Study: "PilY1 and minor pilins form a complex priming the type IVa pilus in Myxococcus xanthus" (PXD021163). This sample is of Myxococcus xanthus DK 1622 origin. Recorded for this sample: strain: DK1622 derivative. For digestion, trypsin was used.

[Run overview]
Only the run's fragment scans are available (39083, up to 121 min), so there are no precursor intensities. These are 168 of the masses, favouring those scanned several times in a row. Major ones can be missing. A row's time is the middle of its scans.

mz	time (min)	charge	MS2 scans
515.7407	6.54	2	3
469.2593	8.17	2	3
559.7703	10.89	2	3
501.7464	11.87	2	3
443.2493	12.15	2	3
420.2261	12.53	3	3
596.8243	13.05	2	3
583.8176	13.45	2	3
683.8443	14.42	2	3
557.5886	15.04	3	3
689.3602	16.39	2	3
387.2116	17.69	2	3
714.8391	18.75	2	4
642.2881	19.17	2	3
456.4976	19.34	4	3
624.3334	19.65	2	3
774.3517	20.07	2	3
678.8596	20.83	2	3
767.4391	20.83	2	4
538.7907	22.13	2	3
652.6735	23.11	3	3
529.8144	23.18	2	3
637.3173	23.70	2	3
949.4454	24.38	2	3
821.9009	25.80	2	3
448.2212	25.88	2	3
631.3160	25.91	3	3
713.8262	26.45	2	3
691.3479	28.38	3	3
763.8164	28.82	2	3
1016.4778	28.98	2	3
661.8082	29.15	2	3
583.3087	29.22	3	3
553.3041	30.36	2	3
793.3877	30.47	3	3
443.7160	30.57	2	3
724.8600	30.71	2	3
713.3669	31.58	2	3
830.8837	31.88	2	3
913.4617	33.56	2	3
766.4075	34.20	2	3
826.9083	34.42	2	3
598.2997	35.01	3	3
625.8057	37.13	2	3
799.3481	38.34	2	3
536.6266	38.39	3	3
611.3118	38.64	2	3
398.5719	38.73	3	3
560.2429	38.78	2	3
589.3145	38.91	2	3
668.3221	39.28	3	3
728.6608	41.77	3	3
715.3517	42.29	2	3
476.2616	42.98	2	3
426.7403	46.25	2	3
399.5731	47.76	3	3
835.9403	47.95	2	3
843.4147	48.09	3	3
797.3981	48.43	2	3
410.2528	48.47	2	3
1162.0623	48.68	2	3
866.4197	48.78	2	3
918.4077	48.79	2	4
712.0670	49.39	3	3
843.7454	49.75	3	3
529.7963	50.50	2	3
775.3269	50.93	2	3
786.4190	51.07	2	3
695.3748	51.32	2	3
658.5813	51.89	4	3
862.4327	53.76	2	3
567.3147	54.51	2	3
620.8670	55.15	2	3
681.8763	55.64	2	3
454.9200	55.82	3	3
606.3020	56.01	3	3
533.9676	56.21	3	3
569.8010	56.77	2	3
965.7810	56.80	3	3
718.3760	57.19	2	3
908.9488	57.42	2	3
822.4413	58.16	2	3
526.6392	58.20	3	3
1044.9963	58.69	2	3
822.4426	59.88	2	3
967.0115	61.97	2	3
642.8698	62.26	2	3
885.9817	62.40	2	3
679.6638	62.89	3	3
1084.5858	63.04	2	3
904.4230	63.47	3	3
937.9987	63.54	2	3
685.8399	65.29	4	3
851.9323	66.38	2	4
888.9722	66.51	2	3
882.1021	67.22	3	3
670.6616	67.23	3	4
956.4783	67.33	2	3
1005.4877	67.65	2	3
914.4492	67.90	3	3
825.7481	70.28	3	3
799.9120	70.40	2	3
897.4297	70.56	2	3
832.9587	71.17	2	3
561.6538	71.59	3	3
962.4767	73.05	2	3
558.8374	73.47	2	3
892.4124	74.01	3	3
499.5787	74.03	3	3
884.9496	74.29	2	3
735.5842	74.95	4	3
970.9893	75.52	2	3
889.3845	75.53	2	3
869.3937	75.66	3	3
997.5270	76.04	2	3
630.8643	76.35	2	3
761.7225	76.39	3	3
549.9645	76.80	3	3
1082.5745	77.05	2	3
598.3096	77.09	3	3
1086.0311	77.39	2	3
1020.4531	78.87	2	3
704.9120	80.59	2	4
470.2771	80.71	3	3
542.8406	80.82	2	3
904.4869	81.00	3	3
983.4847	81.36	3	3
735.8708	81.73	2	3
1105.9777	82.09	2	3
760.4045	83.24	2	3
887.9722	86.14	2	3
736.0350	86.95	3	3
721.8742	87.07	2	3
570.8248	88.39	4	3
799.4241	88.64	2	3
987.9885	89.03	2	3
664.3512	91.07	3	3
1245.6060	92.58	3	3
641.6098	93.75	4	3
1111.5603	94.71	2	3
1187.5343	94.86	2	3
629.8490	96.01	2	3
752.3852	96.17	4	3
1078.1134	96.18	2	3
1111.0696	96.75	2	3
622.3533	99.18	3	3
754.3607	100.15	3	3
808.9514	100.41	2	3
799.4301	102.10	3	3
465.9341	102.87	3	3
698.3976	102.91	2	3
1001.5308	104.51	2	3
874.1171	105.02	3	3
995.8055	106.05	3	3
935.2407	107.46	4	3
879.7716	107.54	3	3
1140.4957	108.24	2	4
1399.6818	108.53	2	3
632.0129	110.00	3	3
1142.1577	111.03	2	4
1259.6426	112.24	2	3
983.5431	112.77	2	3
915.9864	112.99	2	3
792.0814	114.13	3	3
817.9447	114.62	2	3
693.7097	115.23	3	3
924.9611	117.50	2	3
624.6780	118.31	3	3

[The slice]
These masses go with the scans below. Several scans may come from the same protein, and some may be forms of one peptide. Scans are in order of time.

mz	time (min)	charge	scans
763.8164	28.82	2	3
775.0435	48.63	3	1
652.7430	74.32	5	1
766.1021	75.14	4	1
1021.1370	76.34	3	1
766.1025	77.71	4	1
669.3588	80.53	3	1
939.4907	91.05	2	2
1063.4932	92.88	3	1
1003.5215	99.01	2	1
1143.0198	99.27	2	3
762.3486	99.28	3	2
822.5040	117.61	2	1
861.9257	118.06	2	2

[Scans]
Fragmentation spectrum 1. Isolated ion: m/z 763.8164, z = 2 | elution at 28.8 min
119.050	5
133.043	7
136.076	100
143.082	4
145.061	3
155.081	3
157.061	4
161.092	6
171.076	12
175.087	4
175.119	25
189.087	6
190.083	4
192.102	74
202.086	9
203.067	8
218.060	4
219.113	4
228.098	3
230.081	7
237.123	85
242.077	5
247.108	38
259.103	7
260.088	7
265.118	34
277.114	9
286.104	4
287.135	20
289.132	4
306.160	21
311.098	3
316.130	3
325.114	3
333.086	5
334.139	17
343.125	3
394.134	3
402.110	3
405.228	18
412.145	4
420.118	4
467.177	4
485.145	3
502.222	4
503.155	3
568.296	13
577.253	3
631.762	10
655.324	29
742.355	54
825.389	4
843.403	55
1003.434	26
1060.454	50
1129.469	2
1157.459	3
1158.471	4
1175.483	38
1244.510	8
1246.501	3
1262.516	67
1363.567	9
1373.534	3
What each peak is:
136.076	imm Y
237.123	a2
1262.516	y11
843.403	y7
742.355	y6
1060.454	y9
1175.483	y10
247.108	b2-H2O
265.118	b2
655.324	y5
1003.434	y8
175.119	y1
306.160	y2
405.228	y3
334.139	b3-H2O
568.296	y4
171.076	TS-H2O internal
631.762	y11++
1363.567	y12
203.067	SN(deam) internal
1244.510	y11-H2O
260.088	SN(deam)G internal
133.043	imm C(cam)
161.092	TS-CO internal
189.087	TS internal
333.086	N(deam)GC(cam) internal
242.077	SN(deam)G-H2O internal
420.118	SN(deam)GC(cam) internal
218.060	GC(cam) internal
289.132	y2-NH3
467.177	b4
825.389	y7-H2O
502.222	y8++
Top candidate: YTSN(deam)GC(cam)TSSYVMR, probability 99%
From: Putative lipoprotein MlpA (mlpA, P38371)

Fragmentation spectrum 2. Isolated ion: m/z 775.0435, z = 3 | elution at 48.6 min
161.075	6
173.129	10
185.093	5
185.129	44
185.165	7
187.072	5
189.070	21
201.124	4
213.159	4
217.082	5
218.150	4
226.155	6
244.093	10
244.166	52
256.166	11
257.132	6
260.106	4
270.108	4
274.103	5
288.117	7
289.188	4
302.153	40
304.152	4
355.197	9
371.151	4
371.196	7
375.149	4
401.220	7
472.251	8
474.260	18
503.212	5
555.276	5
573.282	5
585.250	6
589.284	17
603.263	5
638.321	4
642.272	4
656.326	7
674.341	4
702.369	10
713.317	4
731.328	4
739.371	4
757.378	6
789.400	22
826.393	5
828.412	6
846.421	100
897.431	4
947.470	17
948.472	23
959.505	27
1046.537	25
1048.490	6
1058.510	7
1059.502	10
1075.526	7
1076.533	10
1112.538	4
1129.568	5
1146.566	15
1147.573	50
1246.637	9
What each peak is:
846.421	y8
244.166	y2
185.129	b2
959.505	y9
1046.537	y10
789.400	y7
474.260	y4
589.284	y5
256.166	b3
702.369	y6
244.093	DQ internal
173.129	SL-CO internal
355.197	y3-H2O
371.196	b4
288.117	ADT internal
656.326	b7-H2O
757.378	b8-H2O
226.155	y2-H2O
828.412	y8-H2O
1048.490	b11
274.103	SAD internal
187.072	AD internal
1129.568	y11-H2O
217.082	DT internal
555.276	b6-H2O
674.341	b7
201.124	SL internal
270.108	ADT-H2O internal
304.152	TTT internal
638.321	y12++
375.149	TSAD internal
Top candidate: AIADTTTTSADQTSLGSLDTEPK, probability 99%
From: Putative lipoprotein MlpA (mlpA, P38371)

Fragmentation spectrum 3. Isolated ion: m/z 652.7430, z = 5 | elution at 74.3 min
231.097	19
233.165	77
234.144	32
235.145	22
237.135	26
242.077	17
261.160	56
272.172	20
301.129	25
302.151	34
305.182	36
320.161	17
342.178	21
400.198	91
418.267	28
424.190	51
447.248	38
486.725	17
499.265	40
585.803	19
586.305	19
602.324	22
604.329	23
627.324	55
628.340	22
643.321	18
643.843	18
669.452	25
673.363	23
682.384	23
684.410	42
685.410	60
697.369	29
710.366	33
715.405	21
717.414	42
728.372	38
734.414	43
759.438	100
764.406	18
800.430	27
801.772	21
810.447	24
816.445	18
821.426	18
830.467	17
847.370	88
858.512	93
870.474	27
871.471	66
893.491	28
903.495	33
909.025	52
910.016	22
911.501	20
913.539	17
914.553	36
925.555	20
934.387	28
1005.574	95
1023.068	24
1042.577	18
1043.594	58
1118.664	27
What each peak is:
759.438	y8
1005.574	y10
858.512	y9
400.198	b3
233.165	LF-CO internal
261.160	LF internal
627.324	b5
909.025	y17++
734.414	y21+++
684.410	y7-H2O
499.265	b4
728.372	b6
305.182	y3
710.366	b6-H2O
234.144	y2
418.267	y4
1118.664	y11
237.135	HV internal
301.129	YH internal
1023.068	y19++
682.384	y19+++
235.145	a2
342.178	GGNI internal
715.405	y20+++
801.772	y23+++
231.097	TE internal
486.725	b8++
Top candidate: VYHVQTEDSGVNNPHIITHLFVGGNILASK, probability 99%
From: Uncharacterized protein (MXAN_5749, Q1D0D7)

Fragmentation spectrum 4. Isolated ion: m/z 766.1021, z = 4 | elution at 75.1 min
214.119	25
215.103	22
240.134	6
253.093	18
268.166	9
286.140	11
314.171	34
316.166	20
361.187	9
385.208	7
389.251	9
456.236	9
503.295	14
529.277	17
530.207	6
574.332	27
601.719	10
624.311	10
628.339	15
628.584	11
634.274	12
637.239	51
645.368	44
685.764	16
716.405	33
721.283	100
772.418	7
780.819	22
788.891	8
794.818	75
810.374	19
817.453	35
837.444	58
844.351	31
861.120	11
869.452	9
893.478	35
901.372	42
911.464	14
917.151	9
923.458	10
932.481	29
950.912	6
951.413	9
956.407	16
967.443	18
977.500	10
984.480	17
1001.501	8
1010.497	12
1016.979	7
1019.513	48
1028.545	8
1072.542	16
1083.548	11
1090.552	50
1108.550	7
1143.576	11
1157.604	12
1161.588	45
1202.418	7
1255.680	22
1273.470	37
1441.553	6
What each peak is:
721.283	b13++
794.818	b14++
637.239	b11++
1090.552	y11
1019.513	y10
1161.588	y12
645.368	y6
901.372	b16++
1273.470	b11
817.453	y8
716.405	y7
844.351	b15++
932.481	y9
574.332	y5
214.119	VN internal
316.166	FAP internal
253.093	b2
529.277	PAFVN internal
685.764	b12++
1072.542	y11-H2O
628.339	y6-NH3
503.295	y4
634.274	b17+++
1143.576	y12-H2O
601.719	b10++
361.187	FVN internal
951.413	b17++ M+1
389.251	y3
1001.501	y10-H2O
1441.553	b13
240.134	APA internal
950.912	b17++
Top candidate: DHGFC(cam)HAN(deam)DFAPAFVNVAASDTAAANTIR, probability 90%
From: Putative lipoprotein MlpA (mlpA, P38371)

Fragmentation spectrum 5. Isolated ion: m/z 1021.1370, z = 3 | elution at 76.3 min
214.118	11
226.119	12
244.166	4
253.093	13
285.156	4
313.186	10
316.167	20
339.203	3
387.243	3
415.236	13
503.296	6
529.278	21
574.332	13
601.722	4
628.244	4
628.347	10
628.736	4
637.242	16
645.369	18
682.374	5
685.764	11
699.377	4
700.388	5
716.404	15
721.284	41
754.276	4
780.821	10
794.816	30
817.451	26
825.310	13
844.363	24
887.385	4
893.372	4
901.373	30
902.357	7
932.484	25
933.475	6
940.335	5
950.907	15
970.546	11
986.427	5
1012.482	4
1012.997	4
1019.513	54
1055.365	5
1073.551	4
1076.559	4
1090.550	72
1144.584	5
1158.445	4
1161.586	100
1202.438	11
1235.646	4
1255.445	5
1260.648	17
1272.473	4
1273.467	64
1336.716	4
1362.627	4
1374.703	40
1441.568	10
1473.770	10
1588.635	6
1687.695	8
The same neutral mass as scan 4, at another charge. The peaks in common include that scan's y5, y6, y7, y8, y9, y10, y11 and y12.
What each peak is:
1161.586	y12
1090.550	y11
1273.467	b11
1019.513	y10
721.284	b13++
1374.703	y14
901.373	b16++
794.816	b14++
817.451	y8
932.484	y9
844.363	b15++
529.278	PAFVN internal
316.167	FAP internal
645.369	y6
1260.648	y13
637.242	b11++
716.404	y7
950.907	b17++
825.310	b7
253.093	b2
574.332	y5
415.236	PAFV internal
214.118	VN internal
1202.438	b10
685.764	b12++
1441.568	b13
628.347	y6-NH3
1473.770	y15
313.186	VNV internal
1687.695	b15
1588.635	b14
503.296	y4
1055.365	b9
986.427	b18++
940.335	b8
1255.445	b11-H2O
754.276	b6
285.156	NVA internal
699.377	y7-NH3
601.722	b10++
Top candidate: DHGFC(cam)HAN(deam)DFAPAFVNVAASDTAAANTIR, probability 98%
From: Putative lipoprotein MlpA (mlpA, P38371)

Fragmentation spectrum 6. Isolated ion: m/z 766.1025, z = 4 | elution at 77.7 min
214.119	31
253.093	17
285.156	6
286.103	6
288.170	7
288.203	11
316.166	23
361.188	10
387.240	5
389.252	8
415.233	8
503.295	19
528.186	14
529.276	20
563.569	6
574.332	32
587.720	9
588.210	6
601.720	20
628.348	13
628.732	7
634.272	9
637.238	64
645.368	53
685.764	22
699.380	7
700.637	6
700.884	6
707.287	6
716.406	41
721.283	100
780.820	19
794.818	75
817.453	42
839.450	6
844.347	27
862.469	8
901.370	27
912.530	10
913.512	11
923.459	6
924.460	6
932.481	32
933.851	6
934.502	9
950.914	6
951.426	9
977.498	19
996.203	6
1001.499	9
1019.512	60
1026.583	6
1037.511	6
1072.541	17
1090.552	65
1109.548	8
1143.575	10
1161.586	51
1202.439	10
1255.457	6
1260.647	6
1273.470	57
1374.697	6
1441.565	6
The same precursor as scan 4, but 3 min later. Recurring here: that scan's y5, y6, y7, y8, y9, y10, y11 and y12.
What each peak is:
721.283	b13++
794.818	b14++
1090.552	y11
637.238	b11++
1019.512	y10
1273.470	b11
645.368	y6
1161.586	y12
817.453	y8
716.406	y7
932.481	y9
574.332	y5
214.119	VN internal
901.370	b16++
844.347	b15++
316.166	FAP internal
685.764	b12++
529.276	PAFVN internal
601.720	b10++
503.295	y4
1072.541	y11-H2O
253.093	b2
528.186	b9++
628.348	PAFVNV internal
288.203	y2
1143.575	y12-H2O
1202.439	b10
361.188	FVN internal
634.272	b17+++
1001.499	y10-H2O
389.252	y3
415.233	PAFV internal
699.380	y7-NH3
1260.647	y13
285.156	NVA internal
950.914	b17++
1441.565	b13
1374.697	y14
1255.457	b11-H2O
Top candidate: DHGFC(cam)HAN(deam)DFAPAFVNVAASDTAAANTIR, probability 90%
From: Putative lipoprotein MlpA (mlpA, P38371)

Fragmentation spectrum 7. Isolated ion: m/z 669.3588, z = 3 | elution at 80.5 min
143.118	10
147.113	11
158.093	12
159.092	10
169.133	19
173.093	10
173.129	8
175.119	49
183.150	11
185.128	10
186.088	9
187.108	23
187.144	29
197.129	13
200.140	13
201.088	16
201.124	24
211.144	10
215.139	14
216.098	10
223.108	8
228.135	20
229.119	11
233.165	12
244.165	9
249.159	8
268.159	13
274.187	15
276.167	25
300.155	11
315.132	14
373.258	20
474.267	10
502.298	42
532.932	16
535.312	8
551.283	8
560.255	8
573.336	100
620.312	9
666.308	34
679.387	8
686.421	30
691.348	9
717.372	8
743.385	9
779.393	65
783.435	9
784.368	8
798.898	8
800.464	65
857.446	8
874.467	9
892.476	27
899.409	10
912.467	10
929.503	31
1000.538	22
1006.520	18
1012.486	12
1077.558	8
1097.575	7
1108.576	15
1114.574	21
What each peak is:
573.336	y5
779.393	b7
800.464	y7
175.119	y1
502.298	y4
666.308	b6
929.503	y8
686.421	y6
892.476	b8
201.124	DI-CO internal
1000.538	y9
1114.574	y10
373.258	y3
228.135	LN internal
1006.520	b9
201.088	AE internal
274.187	y2
315.132	NAE internal
200.140	LN-CO internal
158.093	y1-NH3
300.155	b3-NH3
229.119	DI internal
912.467	y8-NH3
173.093	AE-CO internal
159.092	b3++
185.128	LA internal
186.088	NA internal
783.435	y7-NH3
874.467	b8-H2O
717.372	b13++
1077.558	b10
551.283	b5
Top candidate: KTSYADILNAENLAEVVR, probability 99%
From: Uncharacterized protein (MXAN_5749, Q1D0D7)

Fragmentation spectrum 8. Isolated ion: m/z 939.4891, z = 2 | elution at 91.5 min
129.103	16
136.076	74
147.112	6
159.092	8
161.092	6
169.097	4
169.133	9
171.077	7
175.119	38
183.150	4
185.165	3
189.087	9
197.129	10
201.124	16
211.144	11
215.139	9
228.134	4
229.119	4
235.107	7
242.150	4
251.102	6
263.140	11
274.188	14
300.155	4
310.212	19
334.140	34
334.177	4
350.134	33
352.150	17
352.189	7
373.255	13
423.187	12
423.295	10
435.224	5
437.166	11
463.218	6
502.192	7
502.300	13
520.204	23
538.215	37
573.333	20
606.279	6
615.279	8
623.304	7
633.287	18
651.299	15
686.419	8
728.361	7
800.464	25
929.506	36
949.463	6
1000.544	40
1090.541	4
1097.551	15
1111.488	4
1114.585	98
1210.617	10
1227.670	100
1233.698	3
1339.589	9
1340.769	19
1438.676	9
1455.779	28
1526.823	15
Against scan 7, this peptide measures about 128.09 Da lighter. The peaks in common include scan 7's y3, y4, y5, y6, y7, y8, y9 and y10. Moved by the same mass: scan 7's b5 to 423.187 (b4 here), b6 to 538.215 (b5 here), b7 to 651.299 (b6 here), b10 to 949.463 (b9 here).
What each peak is:
1227.670	y11
1114.585	y10
136.076	imm Y
1000.544	y9
175.119	y1
538.215	b5
929.506	y8
334.140	b3-H2O
350.134	YAD internal
1455.779	y13
800.464	y7
520.204	b5-H2O
573.333	y5
633.287	b6-H2O
352.150	b3
201.124	DI-CO internal
651.299	b6
1097.551	y10-NH3
1526.823	y14
274.188	y2
502.300	y4
373.255	y3
423.187	b4
437.166	SYAD internal
189.087	b2
686.419	y6
171.077	b2-H2O
623.304	a6
235.107	YA internal
251.102	SY internal
161.092	a2
463.218	YADI internal
949.463	b9
228.134	LN internal
300.155	ADI internal
229.119	DI internal
Top candidate: TSYADILNAENLAEVVR, probability 99%
From: Uncharacterized protein (MXAN_5749, Q1D0D7)

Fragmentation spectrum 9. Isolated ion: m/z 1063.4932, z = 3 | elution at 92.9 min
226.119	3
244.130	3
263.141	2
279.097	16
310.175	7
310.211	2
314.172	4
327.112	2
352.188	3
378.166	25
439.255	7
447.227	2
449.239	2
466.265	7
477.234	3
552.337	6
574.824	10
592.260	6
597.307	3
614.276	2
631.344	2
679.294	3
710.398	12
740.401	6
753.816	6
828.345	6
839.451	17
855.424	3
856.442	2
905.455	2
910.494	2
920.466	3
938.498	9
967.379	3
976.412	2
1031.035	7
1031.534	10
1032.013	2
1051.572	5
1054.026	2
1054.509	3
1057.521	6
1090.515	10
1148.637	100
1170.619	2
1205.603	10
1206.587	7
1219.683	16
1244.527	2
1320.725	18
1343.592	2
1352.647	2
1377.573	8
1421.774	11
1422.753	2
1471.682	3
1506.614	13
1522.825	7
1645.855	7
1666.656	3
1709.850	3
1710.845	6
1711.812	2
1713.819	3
What each peak is:
1148.637	y10
378.166	b3
1320.725	y12
1219.683	y11
279.097	b2
1506.614	b14
710.398	y6
1421.774	y13
1090.515	b10
574.824	y10++
938.498	y8
1377.573	b13
310.175	y2
466.265	y4
439.255	PLVE internal
1522.825	y14
592.260	b5
552.337	PLVEL internal
753.816	b14++
1051.572	y9
314.172	DVV internal
679.294	b6
477.234	b4
1666.656	b15
597.307	y5
244.130	KD internal
310.211	PLV internal
263.141	VY internal
449.239	y4-NH3
1244.527	b12-H2O
Top candidate: YDVVDSPKDAN(deam)GDEC(cam)TTTAPLVELMGVYK, probability 90%
From: Putative lipoprotein MlpA (mlpA, P38371)

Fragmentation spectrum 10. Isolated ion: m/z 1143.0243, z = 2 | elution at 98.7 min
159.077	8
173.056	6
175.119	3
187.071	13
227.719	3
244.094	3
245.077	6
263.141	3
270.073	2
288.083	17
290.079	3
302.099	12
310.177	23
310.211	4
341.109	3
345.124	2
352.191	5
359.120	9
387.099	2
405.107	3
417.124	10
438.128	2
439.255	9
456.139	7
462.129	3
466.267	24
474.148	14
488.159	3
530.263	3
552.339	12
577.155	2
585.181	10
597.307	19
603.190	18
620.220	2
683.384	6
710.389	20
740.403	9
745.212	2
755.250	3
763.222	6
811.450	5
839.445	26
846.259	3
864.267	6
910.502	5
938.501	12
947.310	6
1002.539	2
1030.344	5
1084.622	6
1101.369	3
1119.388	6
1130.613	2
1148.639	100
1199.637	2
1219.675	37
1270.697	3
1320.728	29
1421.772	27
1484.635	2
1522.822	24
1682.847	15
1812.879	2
Compared with scan 9, this peptide measures about 903.42 Da lighter. The peaks in common include that scan's y5, y6, y8, y10, y11, y12, y13 and y14. Moved by the same mass: scan 9's b13 to 474.148 (b5 here), b14 to 603.190 (b6 here), b15 to 763.222 (b7 here).
What each peak is:
1148.639	y10
1219.675	y11
1320.728	y12
1421.772	y13
1522.822	y14
466.267	y4
310.177	y2
710.389	y6
597.307	y5
603.190	b6
288.083	N(deam)GD internal
1682.847	y15
474.148	b5
187.071	b2
938.501	y8
302.099	b3
552.339	PLVEL internal
585.181	b6-H2O
417.124	N(deam)GDE internal
359.120	b4
439.255	PLVE internal
159.077	a2
456.139	b5-H2O
683.384	PLVELM internal
173.056	N(deam)G internal
763.222	b7
864.267	b8
1119.388	b11-H2O
947.310	b9-H2O
245.077	DE internal
310.211	PLV internal
290.079	EC(cam) internal
846.259	b8-H2O
341.109	b4-H2O
244.094	AN(deam)G internal
405.107	DEC(cam) internal
462.129	GDEC(cam) internal
263.141	VY internal
745.212	b7-H2O
387.099	DEC(cam)-H2O internal
Top candidate: DAN(deam)GDEC(cam)TTTAPLVELMGVYK, probability 99%
From: Putative lipoprotein MlpA (mlpA, P38371)

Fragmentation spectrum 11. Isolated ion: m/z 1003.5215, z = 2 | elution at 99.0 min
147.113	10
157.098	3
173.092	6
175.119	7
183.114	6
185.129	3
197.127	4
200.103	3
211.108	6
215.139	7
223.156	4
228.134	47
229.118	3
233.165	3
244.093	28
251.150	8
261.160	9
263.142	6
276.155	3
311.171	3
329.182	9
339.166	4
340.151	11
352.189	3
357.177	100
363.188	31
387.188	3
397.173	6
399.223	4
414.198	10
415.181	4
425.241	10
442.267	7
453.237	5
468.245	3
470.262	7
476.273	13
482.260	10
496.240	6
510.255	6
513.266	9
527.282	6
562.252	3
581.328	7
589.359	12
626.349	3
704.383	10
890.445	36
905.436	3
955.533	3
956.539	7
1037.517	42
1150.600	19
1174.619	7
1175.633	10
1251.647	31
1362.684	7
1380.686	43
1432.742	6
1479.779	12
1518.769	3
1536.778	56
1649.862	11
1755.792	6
What each peak is:
357.177	b3
1536.778	y14
228.134	b2
1380.686	y12
1037.517	y9
890.445	y8
363.188	y3
1251.647	y11
244.093	NE internal
1150.600	y10
476.273	y4
589.359	y5
1649.862	y15
340.151	b3-NH3
147.113	y1
414.198	NEIG internal
704.383	y6
261.160	LF internal
329.182	a3
1362.684	y12-H2O
470.262	b4
215.139	TL internal
442.267	a4
527.282	b5
211.108	b2-NH3
510.255	b5-NH3
453.237	b4-NH3
197.127	TL-H2O internal
399.223	EIGV internal
339.166	b3-H2O
415.181	GEDL internal
233.165	LF-CO internal
229.118	VE internal
626.349	b6
1518.769	y14-H2O
157.098	GV internal
276.155	y2
387.188	GVET internal
Top candidate: INEIGVETLFGEDLISEK, probability 99%
From: Uncharacterized protein (MXAN_5749, Q1D0D7)

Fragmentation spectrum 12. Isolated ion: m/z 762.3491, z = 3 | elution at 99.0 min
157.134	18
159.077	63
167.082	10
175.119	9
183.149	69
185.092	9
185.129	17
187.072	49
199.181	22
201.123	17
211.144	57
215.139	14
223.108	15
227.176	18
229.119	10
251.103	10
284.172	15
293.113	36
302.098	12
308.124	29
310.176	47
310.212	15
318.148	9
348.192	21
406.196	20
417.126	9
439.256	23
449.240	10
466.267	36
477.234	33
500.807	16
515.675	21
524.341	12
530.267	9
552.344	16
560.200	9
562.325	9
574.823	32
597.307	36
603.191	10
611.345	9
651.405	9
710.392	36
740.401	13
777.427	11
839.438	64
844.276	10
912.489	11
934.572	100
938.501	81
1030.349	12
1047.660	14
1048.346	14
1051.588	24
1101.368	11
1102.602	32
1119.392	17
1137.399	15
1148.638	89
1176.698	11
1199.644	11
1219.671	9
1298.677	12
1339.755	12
The same neutral mass as scan 10, in a different charge state and at about the same time. Recurring here: that scan's b6, y2, y4, y5, y6, y8, y10 and y11.
What each peak is:
1148.638	y10
938.501	y8
183.149	PL-CO internal
839.438	y7
159.077	a2
211.144	PL internal
187.072	b2
310.176	y2
597.307	y5
710.392	y6
466.267	y4
574.823	y10++
1051.588	y9
439.256	PLVE internal
1119.392	b11-H2O
201.123	VE-CO internal
310.212	PLV internal
1137.399	b11
1048.346	b10-H2O
302.098	b3
603.191	b6
229.119	VE internal
449.240	y4-NH3
417.126	N(deam)GDE internal
1219.671	y11
Top candidate: DAN(deam)GDEC(cam)TTTAPLVELMGVYK, probability 98%
From: Putative lipoprotein MlpA (mlpA, P38371)

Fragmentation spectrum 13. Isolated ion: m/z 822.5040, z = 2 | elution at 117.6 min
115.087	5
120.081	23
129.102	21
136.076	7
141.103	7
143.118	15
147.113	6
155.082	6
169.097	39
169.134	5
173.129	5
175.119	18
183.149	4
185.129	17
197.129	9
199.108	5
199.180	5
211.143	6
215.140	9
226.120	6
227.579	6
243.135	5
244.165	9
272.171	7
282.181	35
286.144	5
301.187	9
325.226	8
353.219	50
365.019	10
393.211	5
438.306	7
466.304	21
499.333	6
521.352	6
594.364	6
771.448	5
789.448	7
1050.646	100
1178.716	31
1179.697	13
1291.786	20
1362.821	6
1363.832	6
What each peak is:
1050.646	y9
353.219	b4
169.097	b2
282.181	b3
1178.716	y10
466.304	b5
1291.786	y11
175.119	y1
185.129	AL internal
325.226	a4
272.171	y2
438.306	a5
141.103	a2
594.364	b6
226.120	QP internal
211.143	PL internal
1363.832	y12 M+1
1362.821	y12
183.149	PL-CO internal
Top candidate: PALALQPLGVWLIPR, probability 90%

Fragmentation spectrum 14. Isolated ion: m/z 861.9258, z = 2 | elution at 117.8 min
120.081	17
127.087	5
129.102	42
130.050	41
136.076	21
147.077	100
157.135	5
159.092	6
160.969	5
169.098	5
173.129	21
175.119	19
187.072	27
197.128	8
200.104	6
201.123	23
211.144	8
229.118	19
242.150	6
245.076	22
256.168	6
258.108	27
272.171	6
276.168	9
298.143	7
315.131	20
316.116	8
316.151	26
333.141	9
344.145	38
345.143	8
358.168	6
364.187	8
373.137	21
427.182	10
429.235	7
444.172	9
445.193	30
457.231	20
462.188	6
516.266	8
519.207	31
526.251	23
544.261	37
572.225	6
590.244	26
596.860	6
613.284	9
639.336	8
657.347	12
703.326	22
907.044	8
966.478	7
What each peak is:
147.077	y1
130.050	y1-NH3
344.145	DEV internal
544.261	b5
519.207	y5
445.193	b4
187.072	GE internal
258.108	y2-H2O
590.244	y6
316.151	b3
201.123	b2
526.251	b5-H2O
245.076	DE internal
703.326	y7
373.137	GEGE internal
173.129	a2
136.076	imm Y
457.231	LDEV internal
315.131	y3-H2O
229.118	LD internal
657.347	b6
427.182	b4-H2O
333.141	y3
444.172	y4-H2O
316.116	y3-NH3
639.336	b6-H2O
516.266	a5
364.187	LSY internal
298.143	b3-H2O
462.188	y4
242.150	LAG internal
Top candidate: SLDEVILSYLAGEGEQ, probability 99%
From: Uncharacterized protein (MXAN_5749, Q1D0D7)

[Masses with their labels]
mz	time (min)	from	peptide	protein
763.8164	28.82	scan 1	YTSN(deam)GC(cam)TSSYVMR	mlpA
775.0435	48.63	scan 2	AIADTTTTSADQTSLGSLDTEPK	mlpA
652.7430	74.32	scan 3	VYHVQTEDSGVNNPHIITHLFVGGNILASK	Uncharacterized protein (Q1D0D7)
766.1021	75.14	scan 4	DHGFC(cam)HAN(deam)DFAPAFVNVAASDTAAANTIR	mlpA
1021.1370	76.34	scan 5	DHGFC(cam)HAN(deam)DFAPAFVNVAASDTAAANTIR	mlpA
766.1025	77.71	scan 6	DHGFC(cam)HAN(deam)DFAPAFVNVAASDTAAANTIR	mlpA
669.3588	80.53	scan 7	KTSYADILNAENLAEVVR	Uncharacterized protein (Q1D0D7)
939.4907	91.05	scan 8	TSYADILNAENLAEVVR	Uncharacterized protein (Q1D0D7)
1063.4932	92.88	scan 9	YDVVDSPKDAN(deam)GDEC(cam)TTTAPLVELMGVYK	mlpA
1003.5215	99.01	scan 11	INEIGVETLFGEDLISEK	Uncharacterized protein (Q1D0D7)
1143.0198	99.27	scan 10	DAN(deam)GDEC(cam)TTTAPLVELMGVYK	mlpA
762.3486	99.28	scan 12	DAN(deam)GDEC(cam)TTTAPLVELMGVYK	mlpA
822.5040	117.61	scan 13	PALALQPLGVWLIPR	-
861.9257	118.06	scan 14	SLDEVILSYLAGEGEQ	Uncharacterized protein (Q1D0D7)

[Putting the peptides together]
- Scans 1, 2, 4, 5, 6, 9, 10 and 12: 5 peptides of Putative lipoprotein MlpA (mlpA, P38371). These scans cover residues 43-71, 93-144 and 169-181 of its 236 residues.
- Scans 3, 7, 8, 11 and 14: 5 peptides of Uncharacterized protein (MXAN_5749, Q1D0D7). These scans cover residues 92-139 and 225-258 of its 258 residues.